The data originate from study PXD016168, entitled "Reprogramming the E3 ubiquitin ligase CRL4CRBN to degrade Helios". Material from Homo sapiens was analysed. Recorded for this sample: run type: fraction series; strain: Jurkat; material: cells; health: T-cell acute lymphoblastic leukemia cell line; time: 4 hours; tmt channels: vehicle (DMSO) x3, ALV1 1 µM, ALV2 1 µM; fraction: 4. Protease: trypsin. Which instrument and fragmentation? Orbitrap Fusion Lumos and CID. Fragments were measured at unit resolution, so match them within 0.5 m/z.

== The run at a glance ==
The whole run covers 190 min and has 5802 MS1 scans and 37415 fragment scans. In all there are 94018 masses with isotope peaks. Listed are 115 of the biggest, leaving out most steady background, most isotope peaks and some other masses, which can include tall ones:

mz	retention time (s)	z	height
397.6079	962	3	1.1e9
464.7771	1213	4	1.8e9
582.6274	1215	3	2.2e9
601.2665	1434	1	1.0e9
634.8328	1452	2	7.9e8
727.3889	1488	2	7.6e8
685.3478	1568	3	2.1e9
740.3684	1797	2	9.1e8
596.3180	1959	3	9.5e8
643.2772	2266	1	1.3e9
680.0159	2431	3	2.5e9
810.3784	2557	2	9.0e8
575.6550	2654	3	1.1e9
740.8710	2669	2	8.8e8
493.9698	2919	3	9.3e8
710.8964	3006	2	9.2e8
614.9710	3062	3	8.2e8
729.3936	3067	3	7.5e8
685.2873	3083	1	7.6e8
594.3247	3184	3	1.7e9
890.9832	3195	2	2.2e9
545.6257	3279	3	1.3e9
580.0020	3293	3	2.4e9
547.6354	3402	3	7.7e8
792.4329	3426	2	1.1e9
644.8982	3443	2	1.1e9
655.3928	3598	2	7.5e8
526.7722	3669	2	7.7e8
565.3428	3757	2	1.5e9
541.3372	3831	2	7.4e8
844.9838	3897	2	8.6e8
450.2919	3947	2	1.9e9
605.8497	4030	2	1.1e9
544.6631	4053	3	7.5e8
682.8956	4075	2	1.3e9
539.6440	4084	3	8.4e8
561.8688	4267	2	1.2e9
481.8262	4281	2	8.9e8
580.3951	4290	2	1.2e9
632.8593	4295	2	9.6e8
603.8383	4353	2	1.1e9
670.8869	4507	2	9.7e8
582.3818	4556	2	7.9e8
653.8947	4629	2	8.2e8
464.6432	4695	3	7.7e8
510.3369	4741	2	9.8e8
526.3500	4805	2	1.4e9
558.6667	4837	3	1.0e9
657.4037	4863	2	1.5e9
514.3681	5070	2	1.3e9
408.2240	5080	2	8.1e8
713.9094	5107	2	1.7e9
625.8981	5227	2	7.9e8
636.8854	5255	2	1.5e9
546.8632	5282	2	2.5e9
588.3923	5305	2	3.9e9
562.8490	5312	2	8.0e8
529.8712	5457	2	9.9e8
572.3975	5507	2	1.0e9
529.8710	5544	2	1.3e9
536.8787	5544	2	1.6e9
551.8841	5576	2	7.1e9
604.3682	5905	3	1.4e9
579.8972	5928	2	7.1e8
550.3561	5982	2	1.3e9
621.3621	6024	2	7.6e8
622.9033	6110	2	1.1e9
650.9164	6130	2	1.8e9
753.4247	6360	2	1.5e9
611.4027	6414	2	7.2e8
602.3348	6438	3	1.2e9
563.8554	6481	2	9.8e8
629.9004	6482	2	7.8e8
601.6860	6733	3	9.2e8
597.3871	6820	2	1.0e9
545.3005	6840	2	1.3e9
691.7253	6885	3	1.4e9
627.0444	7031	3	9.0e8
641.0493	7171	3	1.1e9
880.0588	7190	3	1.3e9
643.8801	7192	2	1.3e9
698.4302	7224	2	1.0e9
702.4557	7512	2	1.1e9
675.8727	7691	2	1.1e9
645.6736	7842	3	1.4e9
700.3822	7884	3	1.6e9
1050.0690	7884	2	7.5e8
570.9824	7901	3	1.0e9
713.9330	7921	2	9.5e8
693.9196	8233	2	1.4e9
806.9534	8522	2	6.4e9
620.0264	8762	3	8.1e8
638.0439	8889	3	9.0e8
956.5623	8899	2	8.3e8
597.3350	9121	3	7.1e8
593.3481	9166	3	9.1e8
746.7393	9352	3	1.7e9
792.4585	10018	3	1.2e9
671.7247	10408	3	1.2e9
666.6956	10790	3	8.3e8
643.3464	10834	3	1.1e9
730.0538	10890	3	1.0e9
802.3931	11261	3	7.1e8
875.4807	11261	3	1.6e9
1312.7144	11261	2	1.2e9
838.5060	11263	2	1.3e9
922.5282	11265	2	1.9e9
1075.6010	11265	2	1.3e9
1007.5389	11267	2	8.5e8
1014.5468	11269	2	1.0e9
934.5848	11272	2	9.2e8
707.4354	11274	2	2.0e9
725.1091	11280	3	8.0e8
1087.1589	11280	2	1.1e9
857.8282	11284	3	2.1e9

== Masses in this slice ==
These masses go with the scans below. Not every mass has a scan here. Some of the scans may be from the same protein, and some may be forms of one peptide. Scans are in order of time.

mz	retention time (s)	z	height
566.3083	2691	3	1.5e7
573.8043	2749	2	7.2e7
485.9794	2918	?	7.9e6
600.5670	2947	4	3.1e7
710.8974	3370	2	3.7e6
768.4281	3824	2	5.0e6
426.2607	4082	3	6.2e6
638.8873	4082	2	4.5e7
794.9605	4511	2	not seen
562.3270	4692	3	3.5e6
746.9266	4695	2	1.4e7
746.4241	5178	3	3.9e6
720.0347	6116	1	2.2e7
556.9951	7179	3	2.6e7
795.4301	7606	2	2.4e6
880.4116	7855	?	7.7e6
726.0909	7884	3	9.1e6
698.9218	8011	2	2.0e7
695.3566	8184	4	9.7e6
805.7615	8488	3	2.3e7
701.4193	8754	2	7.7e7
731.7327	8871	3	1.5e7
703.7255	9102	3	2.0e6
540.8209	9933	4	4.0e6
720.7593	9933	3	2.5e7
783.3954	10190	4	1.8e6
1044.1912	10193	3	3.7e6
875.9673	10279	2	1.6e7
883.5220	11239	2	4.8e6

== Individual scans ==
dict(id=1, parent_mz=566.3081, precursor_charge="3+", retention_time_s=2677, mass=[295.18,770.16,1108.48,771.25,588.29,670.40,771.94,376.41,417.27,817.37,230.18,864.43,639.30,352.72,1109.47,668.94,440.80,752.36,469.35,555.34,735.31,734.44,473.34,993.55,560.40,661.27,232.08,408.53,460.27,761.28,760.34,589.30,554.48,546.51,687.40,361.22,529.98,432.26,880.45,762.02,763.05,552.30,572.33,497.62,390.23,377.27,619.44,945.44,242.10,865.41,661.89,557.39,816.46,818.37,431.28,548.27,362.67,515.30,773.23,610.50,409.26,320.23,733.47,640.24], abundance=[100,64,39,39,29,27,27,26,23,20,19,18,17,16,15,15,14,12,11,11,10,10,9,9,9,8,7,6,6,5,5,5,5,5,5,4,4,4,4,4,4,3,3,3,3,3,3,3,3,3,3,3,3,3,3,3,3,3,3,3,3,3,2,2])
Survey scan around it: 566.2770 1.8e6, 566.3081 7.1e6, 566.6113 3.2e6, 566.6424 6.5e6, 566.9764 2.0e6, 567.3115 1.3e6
Peptide call: [TMT6plex]-MVQFEEN[Deamidated]GRK[TMT6plex]
Certainty: 99%
Alternative assignments: n/a
Protein: T-complex protein 1 subunit gamma (CCT3, P49368)
Assignments: 295.18 = y3++, 352.72 = y4++, 361.22 = b1, 376.41 = y1, 377.27 = y1 isotope, 417.27 = y5++, 432.26 = a2, 460.27 = b2, 515.30 = y2-NH3, 572.33 = y3-NH3, 588.29 = b3, 619.44 = y8++, 661.27 = b9++, 668.94 = y9++, 687.40 = y4-NH3, 735.31 = b4, 864.43 = b5, 865.41 = b5 isotope, 993.55 = b6, 1108.48 = b7

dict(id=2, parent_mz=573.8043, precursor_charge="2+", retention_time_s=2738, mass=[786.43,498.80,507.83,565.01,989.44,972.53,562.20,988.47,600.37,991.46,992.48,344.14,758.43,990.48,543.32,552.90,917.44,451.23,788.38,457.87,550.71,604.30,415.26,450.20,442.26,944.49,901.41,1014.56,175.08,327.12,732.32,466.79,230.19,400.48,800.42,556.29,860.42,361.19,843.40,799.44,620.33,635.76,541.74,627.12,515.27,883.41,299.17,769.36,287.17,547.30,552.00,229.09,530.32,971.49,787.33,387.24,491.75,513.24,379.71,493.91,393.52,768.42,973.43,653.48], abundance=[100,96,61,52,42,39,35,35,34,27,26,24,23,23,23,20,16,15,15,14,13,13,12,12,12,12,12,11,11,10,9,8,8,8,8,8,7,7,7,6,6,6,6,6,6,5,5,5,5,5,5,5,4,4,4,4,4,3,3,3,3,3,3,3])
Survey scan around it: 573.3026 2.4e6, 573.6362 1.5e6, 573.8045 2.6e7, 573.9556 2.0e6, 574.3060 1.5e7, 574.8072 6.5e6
Peptide call: [TMT6plex]-GQQGWWR
Certainty: 99%
Alternative assignments: n/a
Protein: Proto-oncogene vav (VAV1, P15498)
Assignments: 175.08 = y1, 287.17 = b1, 344.14 = y2-NH3, 361.19 = y2, 387.24 = a2, 415.26 = b2, 515.27 = a3, 530.32 = y3-NH3, 543.32 = b3, 547.30 = y3, 565.01 = precursor-H2O++, 600.37 = b4, 604.30 = y4, 732.32 = y5, 758.43 = a5, 768.42 = b5-H2O, 769.36 = b5-NH3, 786.43 = b5, 787.33 = b5 isotope, 843.40 = y6-NH3, 860.42 = y6, 944.49 = a6, 972.53 = b6, 973.43 = b6 isotope

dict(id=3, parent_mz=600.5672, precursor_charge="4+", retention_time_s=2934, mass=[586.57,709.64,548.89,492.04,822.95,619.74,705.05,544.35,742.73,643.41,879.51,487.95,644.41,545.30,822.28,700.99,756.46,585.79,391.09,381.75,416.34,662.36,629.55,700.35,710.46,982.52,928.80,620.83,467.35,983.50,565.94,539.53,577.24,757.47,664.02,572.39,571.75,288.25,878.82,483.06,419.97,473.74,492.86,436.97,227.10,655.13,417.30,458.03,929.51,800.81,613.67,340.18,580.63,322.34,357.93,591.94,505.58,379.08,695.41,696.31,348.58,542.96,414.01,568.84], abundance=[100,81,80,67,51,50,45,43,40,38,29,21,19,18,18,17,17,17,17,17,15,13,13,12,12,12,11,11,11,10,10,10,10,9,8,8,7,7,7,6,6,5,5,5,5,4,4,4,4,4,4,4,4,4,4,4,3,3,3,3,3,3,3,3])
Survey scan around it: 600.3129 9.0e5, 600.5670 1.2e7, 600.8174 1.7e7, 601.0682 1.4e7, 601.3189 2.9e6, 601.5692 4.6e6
Peptide call: [TMT6plex]-VAHHGENPVSC[Carbamidomethyl]PELVQQLR
Certainty: 99%
Alternative assignments: n/a
Protein: Mediator of RNA polymerase II transcription subunit 1 (MED1, Q15648)
Assignments: 288.25 = y2, 322.34 = y5++, 391.09 = b9+++, 416.34 = y3, 417.30 = y3 isotope, 487.95 = b7++, 492.04 = y8++, 544.35 = y4, 545.30 = y4 isotope, 548.89 = b13+++, 571.75 = y9++, 585.79 = b9++, 619.74 = b15+++, 629.55 = b10++, 643.41 = y5, 644.41 = y5 isotope, 662.36 = b16+++, 700.35 = b11-H2O++, 705.05 = b17+++, 709.64 = b11++, 742.73 = b18+++, 756.46 = y6, 757.47 = y6 isotope, 822.28 = b13++, 928.80 = b15++, 982.52 = y8

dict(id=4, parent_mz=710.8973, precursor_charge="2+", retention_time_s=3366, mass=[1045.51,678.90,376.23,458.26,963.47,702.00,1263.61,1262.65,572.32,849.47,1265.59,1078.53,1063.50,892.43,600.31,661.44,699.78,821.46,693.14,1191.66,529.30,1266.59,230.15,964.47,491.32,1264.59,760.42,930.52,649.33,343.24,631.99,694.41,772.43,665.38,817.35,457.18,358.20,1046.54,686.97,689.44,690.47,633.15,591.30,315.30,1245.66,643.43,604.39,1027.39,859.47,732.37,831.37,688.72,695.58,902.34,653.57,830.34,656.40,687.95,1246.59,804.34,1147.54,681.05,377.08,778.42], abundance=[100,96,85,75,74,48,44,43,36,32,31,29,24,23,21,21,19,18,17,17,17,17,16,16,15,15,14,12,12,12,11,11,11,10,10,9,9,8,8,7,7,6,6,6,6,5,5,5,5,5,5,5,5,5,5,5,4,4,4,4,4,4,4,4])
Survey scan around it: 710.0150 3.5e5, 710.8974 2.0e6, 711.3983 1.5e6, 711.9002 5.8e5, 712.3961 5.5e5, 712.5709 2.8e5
Peptide call: [TMT6plex]-LDAAC[Carbamidomethyl]GIDK[TMT6plex]
Certainty: 99%
Alternative assignments: n/a
Protein: Ankyrin repeat domain-containing protein 36A (ANKRD36, A6QL64) (or a close relative)
Assignments: 315.30 = a1, 343.24 = b1, 358.20 = y1-H2O, 376.23 = y1, 377.08 = y1 isotope, 458.26 = b2, 491.32 = y2, 529.30 = b3, 600.31 = b4, 604.39 = y3, 643.43 = y4-H2O, 661.44 = y4, 702.00 = precursor-H2O++, 732.37 = a5, 760.42 = b5, 804.34 = y5-NH3, 817.35 = b6, 821.46 = y5, 892.43 = y6, 930.52 = b7, 963.47 = y7, 964.47 = y7 isotope, 1027.39 = b8-H2O, 1045.51 = b8, 1046.54 = b8 isotope, 1078.53 = y8

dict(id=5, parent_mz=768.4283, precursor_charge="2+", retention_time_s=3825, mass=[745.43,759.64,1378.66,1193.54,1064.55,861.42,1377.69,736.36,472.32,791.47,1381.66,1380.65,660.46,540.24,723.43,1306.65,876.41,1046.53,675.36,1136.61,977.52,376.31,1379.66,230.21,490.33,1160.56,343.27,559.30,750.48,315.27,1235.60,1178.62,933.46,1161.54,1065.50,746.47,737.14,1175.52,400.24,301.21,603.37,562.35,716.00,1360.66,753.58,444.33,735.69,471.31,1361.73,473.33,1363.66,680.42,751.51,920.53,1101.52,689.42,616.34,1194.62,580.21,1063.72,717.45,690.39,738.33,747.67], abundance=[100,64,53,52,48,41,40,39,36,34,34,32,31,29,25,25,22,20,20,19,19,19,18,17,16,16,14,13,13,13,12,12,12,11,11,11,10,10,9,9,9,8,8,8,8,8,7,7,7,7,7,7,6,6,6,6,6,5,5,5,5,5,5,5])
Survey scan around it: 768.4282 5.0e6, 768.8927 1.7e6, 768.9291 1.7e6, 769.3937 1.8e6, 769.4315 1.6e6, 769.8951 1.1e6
Peptide call: [TMT6plex]-IESGEMGLNK[TMT6plex]
Certainty: 99%
Alternative assignments: n/a
Protein: EF-hand calcium-binding domain-containing protein 14 (EFCAB14, O75071)
Assignments: 315.27 = a1, 343.27 = b1, 376.31 = y1, 444.33 = a2, 472.32 = b2, 490.33 = y2, 559.30 = b3, 603.37 = y3, 616.34 = b4, 660.46 = y4, 717.45 = a5, 745.43 = b5, 746.47 = b5 isotope, 759.64 = precursor-H2O++, 791.47 = y5, 876.41 = b6, 920.53 = y6, 933.46 = b7, 977.52 = y7, 1046.53 = b8, 1064.55 = y8, 1065.50 = y8 isotope, 1160.56 = b9, 1161.54 = b9 isotope, 1175.52 = y9-H2O, 1193.54 = y9, 1194.62 = y9 isotope

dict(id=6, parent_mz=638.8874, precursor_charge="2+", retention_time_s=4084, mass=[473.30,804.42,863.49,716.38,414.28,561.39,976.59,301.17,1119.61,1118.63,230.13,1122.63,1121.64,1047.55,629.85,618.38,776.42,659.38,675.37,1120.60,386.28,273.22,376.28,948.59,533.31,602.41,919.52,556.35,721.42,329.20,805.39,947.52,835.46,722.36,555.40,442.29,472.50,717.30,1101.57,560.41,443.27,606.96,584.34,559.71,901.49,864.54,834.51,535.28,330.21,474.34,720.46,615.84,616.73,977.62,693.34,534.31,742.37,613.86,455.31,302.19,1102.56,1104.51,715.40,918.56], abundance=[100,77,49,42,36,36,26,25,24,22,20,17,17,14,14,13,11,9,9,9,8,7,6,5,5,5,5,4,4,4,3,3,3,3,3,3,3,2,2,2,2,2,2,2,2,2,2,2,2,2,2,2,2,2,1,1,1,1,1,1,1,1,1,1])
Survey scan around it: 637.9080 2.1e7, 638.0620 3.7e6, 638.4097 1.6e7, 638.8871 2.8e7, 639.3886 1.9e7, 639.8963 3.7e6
Peptide call: [TMT6plex]-ALFGGEPK[TMT6plex]
Certainty: 99%
Alternative assignments: n/a
Protein: DNA replication licensing factor MCM2 (MCM2, P49736)
Assignments: 273.22 = a1, 301.17 = b1, 376.28 = y1, 386.28 = a2, 414.28 = b2, 473.30 = y2, 474.34 = y2 isotope, 533.31 = a3, 561.39 = b3, 584.34 = y3-H2O, 602.41 = y3, 618.38 = b4, 629.85 = precursor-H2O++, 659.38 = y4, 675.37 = b5, 716.38 = y5, 717.30 = y5 isotope, 776.42 = a6, 804.42 = b6, 805.39 = b6 isotope, 863.49 = y6, 864.54 = y6 isotope, 901.49 = b7, 976.59 = y7, 977.62 = y7 isotope

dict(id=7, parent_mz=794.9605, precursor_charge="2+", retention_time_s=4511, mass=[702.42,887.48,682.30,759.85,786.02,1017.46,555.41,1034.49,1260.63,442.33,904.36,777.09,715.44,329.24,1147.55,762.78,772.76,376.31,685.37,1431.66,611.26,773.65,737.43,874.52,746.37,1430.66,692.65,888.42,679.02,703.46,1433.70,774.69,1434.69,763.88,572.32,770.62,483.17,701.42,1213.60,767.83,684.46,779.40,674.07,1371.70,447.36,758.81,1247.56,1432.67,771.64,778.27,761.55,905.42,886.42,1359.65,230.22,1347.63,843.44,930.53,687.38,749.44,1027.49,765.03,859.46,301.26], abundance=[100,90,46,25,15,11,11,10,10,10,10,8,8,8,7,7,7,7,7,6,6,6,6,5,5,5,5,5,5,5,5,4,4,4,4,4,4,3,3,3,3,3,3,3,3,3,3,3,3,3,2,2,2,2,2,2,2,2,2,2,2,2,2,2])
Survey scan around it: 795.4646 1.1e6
Peptide call: [TMT6plex]-VLLC[Carbamidomethyl]GDPGTAK[TMT6plex]
Certainty: 99%
Alternative assignments: n/a
Protein: DNA replication licensing factor MCM2 (MCM2, P49736)
Assignments: 301.26 = a1, 329.24 = b1, 376.31 = y1, 442.33 = b2, 447.36 = y2, 555.41 = b3, 684.46 = y5-H2O, 685.37 = y5-NH3, 687.38 = a4, 702.42 = y5, 703.46 = y5 isotope, 715.44 = b4, 786.02 = precursor-H2O++, 859.46 = a6, 874.52 = y7, 887.48 = b6, 888.42 = b6 isotope, 1017.46 = y8-NH3, 1034.49 = y8, 1147.55 = y9, 1213.60 = b10, 1260.63 = y10

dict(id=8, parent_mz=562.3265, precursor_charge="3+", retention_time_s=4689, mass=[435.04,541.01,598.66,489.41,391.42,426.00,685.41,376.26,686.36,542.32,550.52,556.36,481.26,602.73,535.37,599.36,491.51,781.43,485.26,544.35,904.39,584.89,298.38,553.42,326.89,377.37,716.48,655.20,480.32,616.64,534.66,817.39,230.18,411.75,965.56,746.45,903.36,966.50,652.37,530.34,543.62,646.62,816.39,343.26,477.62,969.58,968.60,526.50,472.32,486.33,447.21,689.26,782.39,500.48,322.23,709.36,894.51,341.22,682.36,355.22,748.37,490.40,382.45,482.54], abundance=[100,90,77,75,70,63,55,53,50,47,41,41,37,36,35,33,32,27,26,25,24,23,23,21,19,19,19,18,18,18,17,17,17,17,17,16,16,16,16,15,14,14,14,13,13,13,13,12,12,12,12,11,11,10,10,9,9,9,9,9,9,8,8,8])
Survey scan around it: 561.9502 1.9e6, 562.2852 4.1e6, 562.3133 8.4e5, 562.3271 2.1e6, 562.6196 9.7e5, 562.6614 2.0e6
Peptide call: [TMT6plex]-NHPMLM[Oxidation]NLLK[TMT6plex]
Certainty: 98%
Alternative assignments: n/a
Protein: Mediator of RNA polymerase II transcription subunit 1 (MED1, Q15648)
Assignments: 355.22 = b4++, 376.26 = y1, 377.37 = y1 isotope, 411.75 = b5++, 472.32 = y2-NH3, 481.26 = b2, 485.26 = b6++, 489.41 = y2, 490.40 = y2 isotope, 542.32 = b7++, 550.52 = a3, 556.36 = precursor-H2O+++, 598.66 = b8++, 602.73 = y8++ or y3, 709.36 = b4, 716.48 = y4, 969.58 = b6

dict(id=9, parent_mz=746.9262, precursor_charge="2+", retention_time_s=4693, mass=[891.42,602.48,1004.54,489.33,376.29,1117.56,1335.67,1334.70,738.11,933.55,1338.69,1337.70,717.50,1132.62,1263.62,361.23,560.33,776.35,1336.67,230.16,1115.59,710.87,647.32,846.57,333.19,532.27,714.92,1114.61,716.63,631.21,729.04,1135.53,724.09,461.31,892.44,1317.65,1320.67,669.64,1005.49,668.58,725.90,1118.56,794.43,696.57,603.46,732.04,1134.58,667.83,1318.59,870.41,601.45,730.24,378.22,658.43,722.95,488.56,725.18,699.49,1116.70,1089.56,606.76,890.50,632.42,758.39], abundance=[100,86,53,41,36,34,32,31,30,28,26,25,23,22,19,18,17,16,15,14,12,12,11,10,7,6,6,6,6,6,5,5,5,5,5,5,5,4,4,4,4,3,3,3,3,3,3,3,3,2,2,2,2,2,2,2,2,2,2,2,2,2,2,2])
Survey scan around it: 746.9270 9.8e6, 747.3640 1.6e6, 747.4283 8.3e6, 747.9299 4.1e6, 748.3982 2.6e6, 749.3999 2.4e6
Peptide call: [TMT6plex]-M[Oxidation]LEAENALK[TMT6plex]
Certainty: 55%
Alternative assignments: [TMT6plex]-C[Carbamidomethyl]GIDTIDLK[TMT6plex], 5%
The evidence is split between these peptides.
Protein: Rho GTPase-activating protein 29 (ARHGAP29, Q52LW3), if the peptide is right
Assignments, assuming the first: 376.29 = y1, 489.33 = y2, 560.33 = y3, 601.45 = b3-H2O, 738.11 = precursor-H2O++, 933.55 = b6, 1004.54 = b7, 1005.49 = b7 isotope, 1089.56 = a8, 1117.56 = b8, 1118.56 = b8 isotope

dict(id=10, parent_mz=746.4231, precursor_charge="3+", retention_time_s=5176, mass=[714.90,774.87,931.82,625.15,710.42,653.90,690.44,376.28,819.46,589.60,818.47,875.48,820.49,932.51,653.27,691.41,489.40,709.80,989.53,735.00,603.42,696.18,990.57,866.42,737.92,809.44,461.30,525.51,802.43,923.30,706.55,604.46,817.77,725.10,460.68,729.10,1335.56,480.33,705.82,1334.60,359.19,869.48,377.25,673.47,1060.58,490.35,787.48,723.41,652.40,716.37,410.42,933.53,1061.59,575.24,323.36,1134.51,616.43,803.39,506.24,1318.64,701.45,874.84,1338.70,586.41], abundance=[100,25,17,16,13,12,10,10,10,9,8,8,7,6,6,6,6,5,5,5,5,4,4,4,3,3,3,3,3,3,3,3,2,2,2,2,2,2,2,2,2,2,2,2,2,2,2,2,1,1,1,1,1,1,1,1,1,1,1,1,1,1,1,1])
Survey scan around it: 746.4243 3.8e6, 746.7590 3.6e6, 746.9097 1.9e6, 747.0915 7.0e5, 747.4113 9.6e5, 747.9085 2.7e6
Peptide call: [TMT6plex]-IHPLETEQAGLESNLK[TMT6plex]
Certainty: 99%
Alternative assignments: n/a
Protein: Cytoplasmic dynein 2 heavy chain 1 (DYNC2H1, Q8NCM8)
Assignments: 376.28 = y1, 377.25 = y1 isotope, 460.68 = b6++, 489.40 = y2, 490.35 = y2 isotope, 525.51 = b7++, 589.60 = b8++, 603.42 = y3, 625.15 = b9++, 653.27 = b10++, 690.44 = y4 or b4, 774.87 = y12++ or b12++, 817.77 = b13++, 819.46 = y5 or b5, 931.82 = b15++, 932.51 = y6, 933.53 = y6 isotope, 989.53 = y7, 990.57 = y7 isotope, 1060.58 = y8

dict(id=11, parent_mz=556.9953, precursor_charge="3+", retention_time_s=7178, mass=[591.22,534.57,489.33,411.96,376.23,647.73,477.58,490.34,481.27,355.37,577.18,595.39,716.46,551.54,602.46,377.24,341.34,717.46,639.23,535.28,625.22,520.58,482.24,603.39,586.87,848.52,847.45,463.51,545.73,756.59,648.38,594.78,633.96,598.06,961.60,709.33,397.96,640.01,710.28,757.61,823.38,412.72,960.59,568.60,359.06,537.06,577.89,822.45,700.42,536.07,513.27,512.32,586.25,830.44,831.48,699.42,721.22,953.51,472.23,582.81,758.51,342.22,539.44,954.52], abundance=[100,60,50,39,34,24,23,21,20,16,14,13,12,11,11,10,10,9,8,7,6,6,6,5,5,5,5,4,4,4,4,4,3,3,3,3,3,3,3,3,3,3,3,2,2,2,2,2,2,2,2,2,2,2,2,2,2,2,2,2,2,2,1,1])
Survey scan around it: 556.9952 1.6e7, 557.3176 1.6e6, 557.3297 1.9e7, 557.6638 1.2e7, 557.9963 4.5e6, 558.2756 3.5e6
Against scan 8, this peptide measures about 15.99 Da lighter. The peaks in common include that scan's b2, b4, b4++, b5++, y1, y2 and y4. Moved by the same mass, divided by the ion's charge: that scan's b6 to 953.51, b6++ to 477.58, b7++ to 534.57.
Peptide call: [TMT6plex]-NHPMLMNLLK[TMT6plex]
Certainty: 99%
Alternative assignments: n/a
Protein: Mediator of RNA polymerase II transcription subunit 1 (MED1, Q15648)
Assignments: 355.37 = b4++, 376.23 = y1, 377.24 = y1 isotope, 411.96 = b5++, 477.58 = b6++, 481.27 = b2, 482.24 = b2 isotope, 489.33 = y2, 490.34 = y2 isotope, 534.57 = b7++, 591.22 = b8++, 594.78 = y8++, 602.46 = y3, 603.39 = y3 isotope, 647.73 = b9++, 709.33 = b4, 716.46 = y4, 822.45 = b5, 847.45 = y5, 953.51 = b6, 960.59 = y6

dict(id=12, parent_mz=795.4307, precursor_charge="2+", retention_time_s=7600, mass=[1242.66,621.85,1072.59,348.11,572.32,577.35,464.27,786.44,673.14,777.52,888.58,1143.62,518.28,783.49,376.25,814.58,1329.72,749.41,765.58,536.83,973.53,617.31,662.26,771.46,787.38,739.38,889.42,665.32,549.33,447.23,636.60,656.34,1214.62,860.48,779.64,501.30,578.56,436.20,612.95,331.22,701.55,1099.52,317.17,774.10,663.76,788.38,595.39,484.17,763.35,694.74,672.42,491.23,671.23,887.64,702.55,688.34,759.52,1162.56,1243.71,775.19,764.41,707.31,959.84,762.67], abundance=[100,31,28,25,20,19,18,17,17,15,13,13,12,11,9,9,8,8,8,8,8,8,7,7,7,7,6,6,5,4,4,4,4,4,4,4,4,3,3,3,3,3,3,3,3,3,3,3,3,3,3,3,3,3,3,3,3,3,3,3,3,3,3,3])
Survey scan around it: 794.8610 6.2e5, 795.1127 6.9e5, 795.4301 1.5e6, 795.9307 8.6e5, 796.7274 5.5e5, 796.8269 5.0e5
Peptide call: [TMT6plex]-VGSLNC[Carbamidomethyl]IVAVSQN
Certainty: 99%
Alternative assignments: n/a
Protein: Dihydrofolate reductase (DHFR, P00374)
Assignments: 348.11 = y3, 447.23 = y4, 501.30 = y5-NH3, 518.28 = y5, 617.31 = y6, 672.42 = a5, 786.44 = precursor-H2O++, 860.48 = b6, 973.53 = b7, 1072.59 = b8, 1099.52 = y10-H2O, 1143.62 = b9, 1242.66 = b10, 1243.71 = b10 isotope, 1329.72 = b11

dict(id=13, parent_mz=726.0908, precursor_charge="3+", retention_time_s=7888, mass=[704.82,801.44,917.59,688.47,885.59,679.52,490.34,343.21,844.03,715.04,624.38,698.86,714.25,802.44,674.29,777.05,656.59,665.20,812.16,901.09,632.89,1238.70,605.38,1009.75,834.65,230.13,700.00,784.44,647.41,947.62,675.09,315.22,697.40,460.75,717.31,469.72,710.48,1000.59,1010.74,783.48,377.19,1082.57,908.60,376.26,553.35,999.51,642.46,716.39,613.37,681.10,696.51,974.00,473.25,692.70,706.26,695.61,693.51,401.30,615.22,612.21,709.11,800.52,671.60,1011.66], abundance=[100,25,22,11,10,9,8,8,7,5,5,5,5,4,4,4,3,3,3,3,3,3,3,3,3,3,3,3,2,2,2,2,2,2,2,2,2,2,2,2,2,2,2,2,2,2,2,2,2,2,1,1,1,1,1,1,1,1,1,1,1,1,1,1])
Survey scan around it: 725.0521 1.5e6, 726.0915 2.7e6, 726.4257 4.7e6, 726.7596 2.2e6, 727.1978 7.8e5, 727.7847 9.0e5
Peptide call: [TMT6plex]-LPIAPLIM[Oxidation]GSHPVDNK[TMT6plex]
Certainty: 99%
Alternative assignments: n/a
Protein: Mediator of RNA polymerase II transcription subunit 1 (MED1, Q15648)
Assignments: 315.22 = a1, 343.21 = b1, 469.72 = y6++, 490.34 = y2, 605.38 = y3, 624.38 = b4, 679.52 = b11-H2O++, 688.47 = b11++, 777.05 = y12++, 784.44 = y5-NH3, 801.44 = y5, 802.44 = y5 isotope, 834.65 = b6, 844.03 = b14++, 901.09 = b15++, 917.59 = y15++, 947.62 = b7, 1082.57 = y8, 1238.70 = b10

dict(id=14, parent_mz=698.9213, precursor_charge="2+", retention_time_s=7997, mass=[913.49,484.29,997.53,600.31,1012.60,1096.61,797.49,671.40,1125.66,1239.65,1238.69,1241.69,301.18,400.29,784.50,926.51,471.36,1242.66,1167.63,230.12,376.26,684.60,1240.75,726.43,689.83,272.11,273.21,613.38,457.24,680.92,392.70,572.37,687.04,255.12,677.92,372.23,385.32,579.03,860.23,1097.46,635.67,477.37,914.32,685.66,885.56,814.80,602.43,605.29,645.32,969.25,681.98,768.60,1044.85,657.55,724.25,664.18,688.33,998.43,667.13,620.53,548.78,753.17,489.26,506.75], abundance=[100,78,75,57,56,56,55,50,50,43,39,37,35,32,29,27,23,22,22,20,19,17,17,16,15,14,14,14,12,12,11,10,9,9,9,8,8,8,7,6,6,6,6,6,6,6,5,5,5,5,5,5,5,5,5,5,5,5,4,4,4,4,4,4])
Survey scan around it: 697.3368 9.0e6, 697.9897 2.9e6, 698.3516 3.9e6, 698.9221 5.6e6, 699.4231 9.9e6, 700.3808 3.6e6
Peptide call: [TMT6plex]-AVAQ[Deamidated]ALEVIPR
Certainty: 99%
Alternative assignments: n/a
Protein: T-complex protein 1 subunit gamma (CCT3, P49368)
Assignments: 255.12 = y2-NH3, 272.11 = y2, 301.18 = b1, 372.23 = a2, 385.32 = y3, 400.29 = b2, 471.36 = b3, 484.29 = y4, 548.78 = y10++, 572.37 = a4, 600.31 = b4, 613.38 = y5, 671.40 = b5, 689.83 = precursor-H2O++, 726.43 = y6, 784.50 = b6, 797.49 = y7, 885.56 = a7, 913.49 = b7, 914.32 = b7 isotope, 926.51 = y8, 997.53 = y9, 998.43 = y9 isotope, 1012.60 = b8, 1096.61 = y10, 1097.46 = y10 isotope, 1125.66 = b9

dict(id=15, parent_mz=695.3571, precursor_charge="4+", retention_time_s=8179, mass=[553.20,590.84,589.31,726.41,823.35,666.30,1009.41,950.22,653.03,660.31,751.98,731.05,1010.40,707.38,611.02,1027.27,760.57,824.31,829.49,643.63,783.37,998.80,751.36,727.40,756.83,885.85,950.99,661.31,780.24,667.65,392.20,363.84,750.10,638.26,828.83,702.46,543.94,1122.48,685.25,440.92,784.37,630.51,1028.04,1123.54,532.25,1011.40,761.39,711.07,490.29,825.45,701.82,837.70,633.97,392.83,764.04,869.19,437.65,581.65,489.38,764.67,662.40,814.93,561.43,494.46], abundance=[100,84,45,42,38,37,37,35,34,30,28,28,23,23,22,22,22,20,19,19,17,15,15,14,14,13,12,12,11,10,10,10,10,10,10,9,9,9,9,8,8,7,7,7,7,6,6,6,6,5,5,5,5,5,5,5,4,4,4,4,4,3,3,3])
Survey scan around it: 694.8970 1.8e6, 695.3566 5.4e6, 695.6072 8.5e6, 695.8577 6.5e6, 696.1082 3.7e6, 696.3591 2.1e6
Peptide call: [TMT6plex]-PYVHGPPQDLSVHLWYAGPMER
Certainty: 99%
Alternative assignments: n/a
Protein: Proto-oncogene vav (VAV1, P15498)
Assignments: 363.84 = b4++, 392.20 = b5++, 440.92 = b6++, 489.38 = b7++, 490.29 = b2, 532.25 = y4, 553.20 = b13+++ or b8++, 561.43 = a3, 589.31 = b3 or y5, 590.84 = b14+++, 611.02 = b9++, 653.03 = b15+++, 660.31 = y6, 661.31 = y6 isotope, 666.30 = y17+++, 685.25 = y18+++, 701.82 = b11-H2O++, 711.07 = b11++, 726.41 = b4, 727.40 = b4 isotope, 731.05 = y19+++ or b17+++, 751.36 = b12-H2O++, 760.57 = b12++, 780.24 = y13++, 783.37 = b5, 784.37 = b5 isotope, 823.35 = y7, 824.31 = y7 isotope, 885.85 = b14++, 950.22 = y16++, 998.80 = y17++, 1009.41 = y8, 1010.40 = y8 isotope, 1027.27 = y18++, 1122.48 = y9, 1123.54 = y9 isotope

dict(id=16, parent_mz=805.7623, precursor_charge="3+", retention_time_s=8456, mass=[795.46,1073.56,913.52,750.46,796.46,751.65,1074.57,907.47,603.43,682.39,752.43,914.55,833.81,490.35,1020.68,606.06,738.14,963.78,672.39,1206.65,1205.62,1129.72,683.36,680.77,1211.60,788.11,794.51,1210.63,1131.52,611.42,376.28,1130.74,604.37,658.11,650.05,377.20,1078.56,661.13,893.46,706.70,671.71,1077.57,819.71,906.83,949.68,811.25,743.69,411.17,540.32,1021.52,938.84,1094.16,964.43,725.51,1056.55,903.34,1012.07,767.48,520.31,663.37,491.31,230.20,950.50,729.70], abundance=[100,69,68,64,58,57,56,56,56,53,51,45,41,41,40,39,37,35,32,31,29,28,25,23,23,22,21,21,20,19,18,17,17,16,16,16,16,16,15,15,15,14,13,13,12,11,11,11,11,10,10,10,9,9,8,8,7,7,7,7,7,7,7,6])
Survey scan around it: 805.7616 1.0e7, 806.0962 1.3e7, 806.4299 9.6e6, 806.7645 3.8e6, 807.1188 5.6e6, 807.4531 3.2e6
Peptide call: [TMT6plex]-FYAALPGQQHC[Carbamidomethyl]YFLNK[TMT6plex]
Certainty: 99%
Alternative assignments: n/a
Protein: Mediator of RNA polymerase II transcription subunit 1 (MED1, Q15648)
Assignments: 376.28 = y1, 490.35 = y2, 491.31 = y2 isotope, 540.32 = b2, 603.43 = y3, 604.37 = y3 isotope, 606.06 = y7++, 611.42 = b3, 671.71 = b10++, 682.39 = b4, 683.36 = b4 isotope, 750.46 = y4, 767.48 = a5, 795.46 = b5, 796.46 = b5 isotope, 811.25 = y11++, 833.81 = b12++, 903.34 = y13++, 906.83 = b13++, 913.52 = y5, 914.55 = y5 isotope, 938.84 = y14++, 949.68 = b7, 950.50 = b7 isotope, 963.78 = b14++, 1020.68 = b15++, 1056.55 = y6-NH3, 1073.56 = y6, 1074.57 = y6 isotope, 1077.57 = b8, 1205.62 = b9, 1210.63 = y7

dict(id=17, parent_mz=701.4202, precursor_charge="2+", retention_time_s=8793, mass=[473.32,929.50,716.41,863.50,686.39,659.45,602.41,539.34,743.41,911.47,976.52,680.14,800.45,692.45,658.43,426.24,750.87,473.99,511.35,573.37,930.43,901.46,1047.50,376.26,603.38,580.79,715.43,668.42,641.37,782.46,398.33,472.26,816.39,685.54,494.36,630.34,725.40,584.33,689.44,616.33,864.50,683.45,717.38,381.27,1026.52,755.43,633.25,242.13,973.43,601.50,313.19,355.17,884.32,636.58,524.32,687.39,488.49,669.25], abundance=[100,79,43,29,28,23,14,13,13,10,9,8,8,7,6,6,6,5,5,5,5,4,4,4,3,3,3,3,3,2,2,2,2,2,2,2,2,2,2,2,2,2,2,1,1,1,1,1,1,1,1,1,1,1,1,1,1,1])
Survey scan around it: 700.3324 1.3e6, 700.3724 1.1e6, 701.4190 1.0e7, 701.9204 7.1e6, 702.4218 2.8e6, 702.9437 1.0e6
Compared with scan 6, this peptide measures about 125.07 Da heavier. The peaks in common include that scan's y1, y2, y3, y4, y5, y6 and y7. Moved by the same mass: scan 6's b1 to 426.24 (b5 here), b2 to 539.34 (b6 here), b3 to 686.39 (b7 here), b4 to 743.41 (b8 here), b5 to 800.45 (b9 here).
Peptide call: GLALALFGGEPK[TMT6plex]
Certainty: 99%
Alternative assignments: n/a
Protein: DNA replication licensing factor MCM2 (MCM2, P49736)
Assignments: 376.26 = y1, 398.33 = a5, 426.24 = b5, 473.32 = y2, 511.35 = a6, 539.34 = b6, 580.79 = y9++, 602.41 = y3, 603.38 = y3 isotope, 641.37 = y4-H2O, 658.43 = a7, 659.45 = y4, 668.42 = b7-H2O, 669.25 = b7-H2O isotope, 686.39 = b7, 687.39 = b7 isotope, 692.45 = precursor-H2O++, 715.43 = a8, 716.41 = y5, 717.38 = y5 isotope, 743.41 = b8, 782.46 = b9-H2O, 800.45 = b9, 863.50 = y6, 864.50 = y6 isotope, 901.46 = a10, 911.47 = b10-H2O, 929.50 = b10, 930.43 = b10 isotope, 976.52 = y7, 1026.52 = b11, 1047.50 = y8

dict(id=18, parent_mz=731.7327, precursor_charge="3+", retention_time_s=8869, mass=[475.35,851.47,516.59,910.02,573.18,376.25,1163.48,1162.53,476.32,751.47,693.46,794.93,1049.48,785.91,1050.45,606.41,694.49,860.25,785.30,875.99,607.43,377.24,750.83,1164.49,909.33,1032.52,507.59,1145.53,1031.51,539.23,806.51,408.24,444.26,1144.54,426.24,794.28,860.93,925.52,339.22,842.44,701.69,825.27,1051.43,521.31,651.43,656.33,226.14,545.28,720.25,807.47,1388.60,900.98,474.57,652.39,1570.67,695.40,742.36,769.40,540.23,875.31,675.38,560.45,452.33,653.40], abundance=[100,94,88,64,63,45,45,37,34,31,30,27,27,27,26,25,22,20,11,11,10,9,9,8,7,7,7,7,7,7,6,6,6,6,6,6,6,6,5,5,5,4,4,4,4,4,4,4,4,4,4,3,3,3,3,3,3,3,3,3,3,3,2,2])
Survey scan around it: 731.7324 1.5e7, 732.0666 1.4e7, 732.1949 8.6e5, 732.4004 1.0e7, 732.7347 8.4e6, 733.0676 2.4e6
Peptide call: TSGVVTSC[Carbamidomethyl]TGVLPQLSMVK[TMT6plex]
Certainty: 99%
Alternative assignments: n/a
Protein: DNA replication licensing factor MCM2 (MCM2, P49736)
Assignments: 376.25 = y1, 377.24 = y1 isotope, 426.24 = b5-H2O, 444.26 = b5, 475.35 = y2, 476.32 = y2 isotope, 516.59 = y7++ or b11-H2O++, 545.28 = b6, 573.18 = y8++ or b12-H2O++, 606.41 = y3, 607.43 = y3 isotope, 675.38 = y4-H2O, 693.46 = y4, 701.69 = y11++, 750.83 = b15++, 785.30 = b16-H2O++, 806.51 = y5, 807.47 = y5 isotope, 860.25 = b17++, 1049.48 = b11, 1144.54 = b12-H2O, 1162.53 = b12

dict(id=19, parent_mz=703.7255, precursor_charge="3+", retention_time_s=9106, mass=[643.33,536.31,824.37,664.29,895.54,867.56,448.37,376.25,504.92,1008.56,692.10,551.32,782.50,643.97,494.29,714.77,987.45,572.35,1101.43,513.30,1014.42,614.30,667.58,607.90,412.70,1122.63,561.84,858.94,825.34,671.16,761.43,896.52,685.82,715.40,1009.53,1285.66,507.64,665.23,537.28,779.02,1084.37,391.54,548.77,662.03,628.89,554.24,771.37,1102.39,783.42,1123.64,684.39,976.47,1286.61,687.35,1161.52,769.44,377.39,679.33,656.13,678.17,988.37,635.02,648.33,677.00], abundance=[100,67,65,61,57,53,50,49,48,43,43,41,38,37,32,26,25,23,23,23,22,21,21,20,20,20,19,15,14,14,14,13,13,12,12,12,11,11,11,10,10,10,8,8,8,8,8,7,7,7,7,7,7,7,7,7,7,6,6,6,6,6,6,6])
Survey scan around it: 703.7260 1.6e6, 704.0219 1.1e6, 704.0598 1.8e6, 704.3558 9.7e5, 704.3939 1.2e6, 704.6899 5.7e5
Peptide call: [TMT6plex]-QITPLLLNYC[Carbamidomethyl]QC[Carbamidomethyl]K[TMT6plex]
Certainty: 99%
Alternative assignments: n/a
Protein: AH receptor-interacting protein (AIP, O00170)
Assignments: 376.25 = y1, 377.39 = y1 isotope, 412.70 = y4++, 448.37 = b6++, 494.29 = y5++, 504.92 = b7++, 536.31 = y2, 537.28 = y2 isotope, 551.32 = y6++, 554.24 = b3-H2O, 561.84 = b8++, 572.35 = b3, 607.90 = y7++, 643.33 = b9++, 664.29 = y3, 665.23 = y3 isotope, 769.44 = y10++, 782.50 = b5, 783.42 = b5 isotope, 824.37 = y4, 825.34 = y4 isotope, 867.56 = b12++, 895.54 = b6, 896.52 = b6 isotope, 987.45 = y5, 988.37 = y5 isotope, 1008.56 = b7, 1009.53 = b7 isotope, 1101.43 = y6, 1102.39 = y6 isotope, 1122.63 = b8, 1123.64 = b8 isotope, 1285.66 = b9, 1286.61 = b9 isotope

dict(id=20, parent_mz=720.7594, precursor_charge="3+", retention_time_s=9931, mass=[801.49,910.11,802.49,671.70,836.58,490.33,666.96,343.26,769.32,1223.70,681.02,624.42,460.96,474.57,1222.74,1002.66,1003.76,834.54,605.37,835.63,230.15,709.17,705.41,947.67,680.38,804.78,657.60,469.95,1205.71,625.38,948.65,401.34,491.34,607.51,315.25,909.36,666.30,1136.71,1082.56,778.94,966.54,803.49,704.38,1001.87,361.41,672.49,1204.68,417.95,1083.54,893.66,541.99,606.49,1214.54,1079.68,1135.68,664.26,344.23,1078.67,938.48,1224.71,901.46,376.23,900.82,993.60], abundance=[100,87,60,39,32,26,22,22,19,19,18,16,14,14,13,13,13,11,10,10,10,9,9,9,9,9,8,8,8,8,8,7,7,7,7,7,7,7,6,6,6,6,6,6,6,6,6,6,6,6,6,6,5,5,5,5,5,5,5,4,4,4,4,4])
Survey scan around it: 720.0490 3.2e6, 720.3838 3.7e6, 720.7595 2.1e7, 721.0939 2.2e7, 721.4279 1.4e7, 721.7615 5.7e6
Against scan 13, this peptide measures about 15.99 Da lighter. Shared peaks include scan 13's b4, b6, b7, y2, y3, y5, y6++ and y8. Moved by the same mass, divided by the ion's charge: that scan's b10 to 1222.74, b11++ to 680.38.
Peptide call: [TMT6plex]-LPIAPLIMGSHPVDNK[TMT6plex]
Certainty: 99%
Alternative assignments: n/a
Protein: Mediator of RNA polymerase II transcription subunit 1 (MED1, Q15648)
Assignments: 315.25 = a1, 343.26 = b1, 376.23 = y1, 401.34 = y5++, 469.95 = y6++, 474.57 = b7++ or y11-H2O+++, 490.33 = y2, 491.34 = y2 isotope, 541.99 = y8++, 605.37 = y3, 624.42 = b4, 625.38 = b4 isotope, 671.70 = b11-H2O++, 680.38 = b11++, 704.38 = y4, 769.32 = y12++ or b13-H2O++, 801.49 = y5, 802.49 = y5 isotope, 804.78 = y13++, 834.54 = b6, 938.48 = y6, 947.67 = b7, 1078.67 = b8, 1082.56 = y8, 1135.68 = b9, 1222.74 = b10

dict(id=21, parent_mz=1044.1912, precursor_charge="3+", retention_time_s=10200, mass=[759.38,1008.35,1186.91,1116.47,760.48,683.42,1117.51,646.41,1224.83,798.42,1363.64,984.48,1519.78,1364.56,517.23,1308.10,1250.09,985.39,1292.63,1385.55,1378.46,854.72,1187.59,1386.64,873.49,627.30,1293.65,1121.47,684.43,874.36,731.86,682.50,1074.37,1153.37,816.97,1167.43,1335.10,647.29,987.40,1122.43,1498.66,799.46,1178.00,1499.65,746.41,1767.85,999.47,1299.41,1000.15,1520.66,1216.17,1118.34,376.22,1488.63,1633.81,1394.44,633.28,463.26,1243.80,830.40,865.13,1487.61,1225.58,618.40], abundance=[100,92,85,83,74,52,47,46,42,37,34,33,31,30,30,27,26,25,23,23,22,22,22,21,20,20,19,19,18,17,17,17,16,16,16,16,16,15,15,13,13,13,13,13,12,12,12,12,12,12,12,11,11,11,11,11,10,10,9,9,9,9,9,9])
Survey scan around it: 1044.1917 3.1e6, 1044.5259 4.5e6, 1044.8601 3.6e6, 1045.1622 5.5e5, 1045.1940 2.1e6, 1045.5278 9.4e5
Peptide call: [TMT6plex]-TADEIPMEPGDIIGVAGNHWDGYSK[TMT6plex]
Certainty: 99%
Alternative assignments: n/a
Protein: Alpha-(1,6)-fucosyltransferase (FUT8, Q9BYC5)
Assignments: 376.22 = y1, 463.26 = y2, 517.23 = b3, 618.40 = y8++ or a4, 646.41 = b4, 647.29 = b4 isotope, 682.50 = y10++, 683.42 = y4, 684.43 = y4 isotope, 731.86 = y11++, 759.38 = b5, 798.42 = y5, 799.46 = y5 isotope, 816.97 = y13++, 873.49 = y14++, 984.48 = y6, 985.39 = y6 isotope, 987.40 = b7, 1008.35 = y17++, 1074.37 = b19++, 1116.47 = b8, 1117.51 = b8 isotope, 1121.47 = y7, 1122.43 = y7 isotope, 1167.43 = b20++, 1186.91 = y20++, 1224.83 = b21++, 1292.63 = y9, 1293.65 = y9 isotope, 1308.10 = y22++, 1335.10 = b23++, 1363.64 = y10, 1364.56 = y10 isotope, 1378.46 = b24++, 1385.55 = b11, 1386.64 = b11 isotope, 1498.66 = b12, 1499.65 = b12 isotope, 1519.78 = y12, 1520.66 = y12 isotope, 1767.85 = b15

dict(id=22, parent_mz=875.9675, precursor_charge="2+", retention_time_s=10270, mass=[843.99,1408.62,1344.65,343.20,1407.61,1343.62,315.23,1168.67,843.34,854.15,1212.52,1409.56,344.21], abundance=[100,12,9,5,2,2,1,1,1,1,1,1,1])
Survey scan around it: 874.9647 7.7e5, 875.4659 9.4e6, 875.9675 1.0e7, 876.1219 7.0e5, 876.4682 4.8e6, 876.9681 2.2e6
Peptide call: [TMT6plex]-LPVWETIVC[Carbamidomethyl]TM[Oxidation]R isolated at M+1
Certainty: 60%
Alternative assignments: n/a
Protein: AH receptor-interacting protein (AIP, O00170), if the peptide is right
Assignments: 315.23 = a1, 343.20 = b1, 1407.61 = y11

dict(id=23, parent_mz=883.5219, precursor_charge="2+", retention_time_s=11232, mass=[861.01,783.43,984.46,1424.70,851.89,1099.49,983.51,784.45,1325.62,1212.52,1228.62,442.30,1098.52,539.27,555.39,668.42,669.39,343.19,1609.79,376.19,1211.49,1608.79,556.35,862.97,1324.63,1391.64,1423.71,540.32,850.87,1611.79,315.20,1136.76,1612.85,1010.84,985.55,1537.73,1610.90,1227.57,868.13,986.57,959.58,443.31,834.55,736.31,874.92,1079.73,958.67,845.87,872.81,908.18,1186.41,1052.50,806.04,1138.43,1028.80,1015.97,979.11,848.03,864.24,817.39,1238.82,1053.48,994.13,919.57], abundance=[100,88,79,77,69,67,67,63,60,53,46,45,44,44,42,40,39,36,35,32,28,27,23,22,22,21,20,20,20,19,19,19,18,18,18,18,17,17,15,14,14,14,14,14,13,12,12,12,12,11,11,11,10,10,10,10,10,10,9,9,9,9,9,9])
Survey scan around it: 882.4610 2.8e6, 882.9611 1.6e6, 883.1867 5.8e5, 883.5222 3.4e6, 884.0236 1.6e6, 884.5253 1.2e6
Peptide call: [TMT6plex]-IVLLDS[Formyl]SLEYK[TMT6plex]
Certainty: 75%
Alternative assignments: [TMT6plex]-IVLLDSS[Formyl]LEYK[TMT6plex], 15%
The doubt is over which residue is modified.
Protein: T-complex protein 1 subunit gamma (CCT3, P49368)
Assignments, assuming the first: 315.20 = a1, 343.19 = b1, 376.19 = y1, 442.30 = b2, 443.31 = b2 isotope, 539.27 = y2, 540.32 = y2 isotope, 555.39 = b3, 668.42 = b4, 783.43 = b5, 983.51 = y6, 985.55 = b7, 1098.52 = y7, 1211.49 = y8, 1227.57 = b9, 1324.63 = y9, 1423.71 = y10

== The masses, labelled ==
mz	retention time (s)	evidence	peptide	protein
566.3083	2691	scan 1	[TMT6plex]-MVQFEEN[Deamidated]GRK[TMT6plex]	CCT3
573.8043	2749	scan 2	[TMT6plex]-GQQGWWR	VAV1
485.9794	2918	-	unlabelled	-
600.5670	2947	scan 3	[TMT6plex]-VAHHGENPVSC[Carbamidomethyl]PELVQQLR	MED1
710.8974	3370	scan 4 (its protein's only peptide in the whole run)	[TMT6plex]-LDAAC[Carbamidomethyl]GIDK[TMT6plex]	ANKRD36 (or a close relative) (rests on one peptide)
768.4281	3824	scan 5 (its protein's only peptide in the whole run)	[TMT6plex]-IESGEMGLNK[TMT6plex]	EFCAB14 (rests on one peptide)
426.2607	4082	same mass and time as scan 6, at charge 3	[TMT6plex]-ALFGGEPK[TMT6plex]	MCM2
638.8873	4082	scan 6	[TMT6plex]-ALFGGEPK[TMT6plex]	MCM2
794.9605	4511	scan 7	[TMT6plex]-VLLC[Carbamidomethyl]GDPGTAK[TMT6plex]	MCM2
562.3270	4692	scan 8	[TMT6plex]-NHPMLM[Oxidation]NLLK[TMT6plex]	MED1
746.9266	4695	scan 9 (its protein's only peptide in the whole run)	[TMT6plex]-M[Oxidation]LEAENALK[TMT6plex] (uncertain)	ARHGAP29, if the peptide is right (rests on one peptide)
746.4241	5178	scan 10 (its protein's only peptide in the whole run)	[TMT6plex]-IHPLETEQAGLESNLK[TMT6plex]	DYNC2H1 (rests on one peptide)
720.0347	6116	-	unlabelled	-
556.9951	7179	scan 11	[TMT6plex]-NHPMLMNLLK[TMT6plex]	MED1
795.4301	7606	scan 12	[TMT6plex]-VGSLNC[Carbamidomethyl]IVAVSQN	DHFR
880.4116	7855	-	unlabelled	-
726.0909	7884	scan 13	[TMT6plex]-LPIAPLIM[Oxidation]GSHPVDNK[TMT6plex]	MED1
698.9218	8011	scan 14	[TMT6plex]-AVAQ[Deamidated]ALEVIPR	CCT3
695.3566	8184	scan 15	[TMT6plex]-PYVHGPPQDLSVHLWYAGPMER	VAV1
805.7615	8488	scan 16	[TMT6plex]-FYAALPGQQHC[Carbamidomethyl]YFLNK[TMT6plex]	MED1
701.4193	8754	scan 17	GLALALFGGEPK[TMT6plex]	MCM2
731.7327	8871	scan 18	TSGVVTSC[Carbamidomethyl]TGVLPQLSMVK[TMT6plex]	MCM2
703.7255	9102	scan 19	[TMT6plex]-QITPLLLNYC[Carbamidomethyl]QC[Carbamidomethyl]K[TMT6plex]	AIP
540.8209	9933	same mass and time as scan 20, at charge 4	[TMT6plex]-LPIAPLIMGSHPVDNK[TMT6plex]	MED1
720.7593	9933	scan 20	[TMT6plex]-LPIAPLIMGSHPVDNK[TMT6plex]	MED1
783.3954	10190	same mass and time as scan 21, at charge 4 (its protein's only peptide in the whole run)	[TMT6plex]-TADEIPMEPGDIIGVAGNHWDGYSK[TMT6plex]	FUT8 (rests on one peptide)
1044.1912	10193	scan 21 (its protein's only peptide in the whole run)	[TMT6plex]-TADEIPMEPGDIIGVAGNHWDGYSK[TMT6plex]	FUT8 (rests on one peptide)
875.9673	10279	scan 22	[TMT6plex]-LPVWETIVC[Carbamidomethyl]TM[Oxidation]R isolated at M+1 (uncertain)	AIP, if the peptide is right
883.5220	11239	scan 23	[TMT6plex]-IVLLDS[Formyl]SLEYK[TMT6plex] (site uncertain)	CCT3

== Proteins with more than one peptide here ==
- Scans 1, 14 and 23: 3 peptides of T-complex protein 1 subunit gamma (CCT3, P49368). These scans cover residues 182-191, 238-248 and 439-449 of its 545 residues.
- Scans 2 and 15: 2 peptides of Proto-oncogene vav (VAV1, P15498). These scans cover residues 657-678 and 816-822 of its 845 residues.
- Scans 3, 8, 11, 13, 16 and 20: 4 peptides of Mediator of RNA polymerase II transcription subunit 1 (MED1, Q15648). These scans cover residues 125-143, 268-283, 363-378 and 641-650 of its 1581 residues.
- Scans 6, 7, 17 and 18: 4 peptides of DNA replication licensing factor MCM2 (MCM2, P49736). These scans cover residues 308-326, 494-505 and 519-529 of its 904 residues.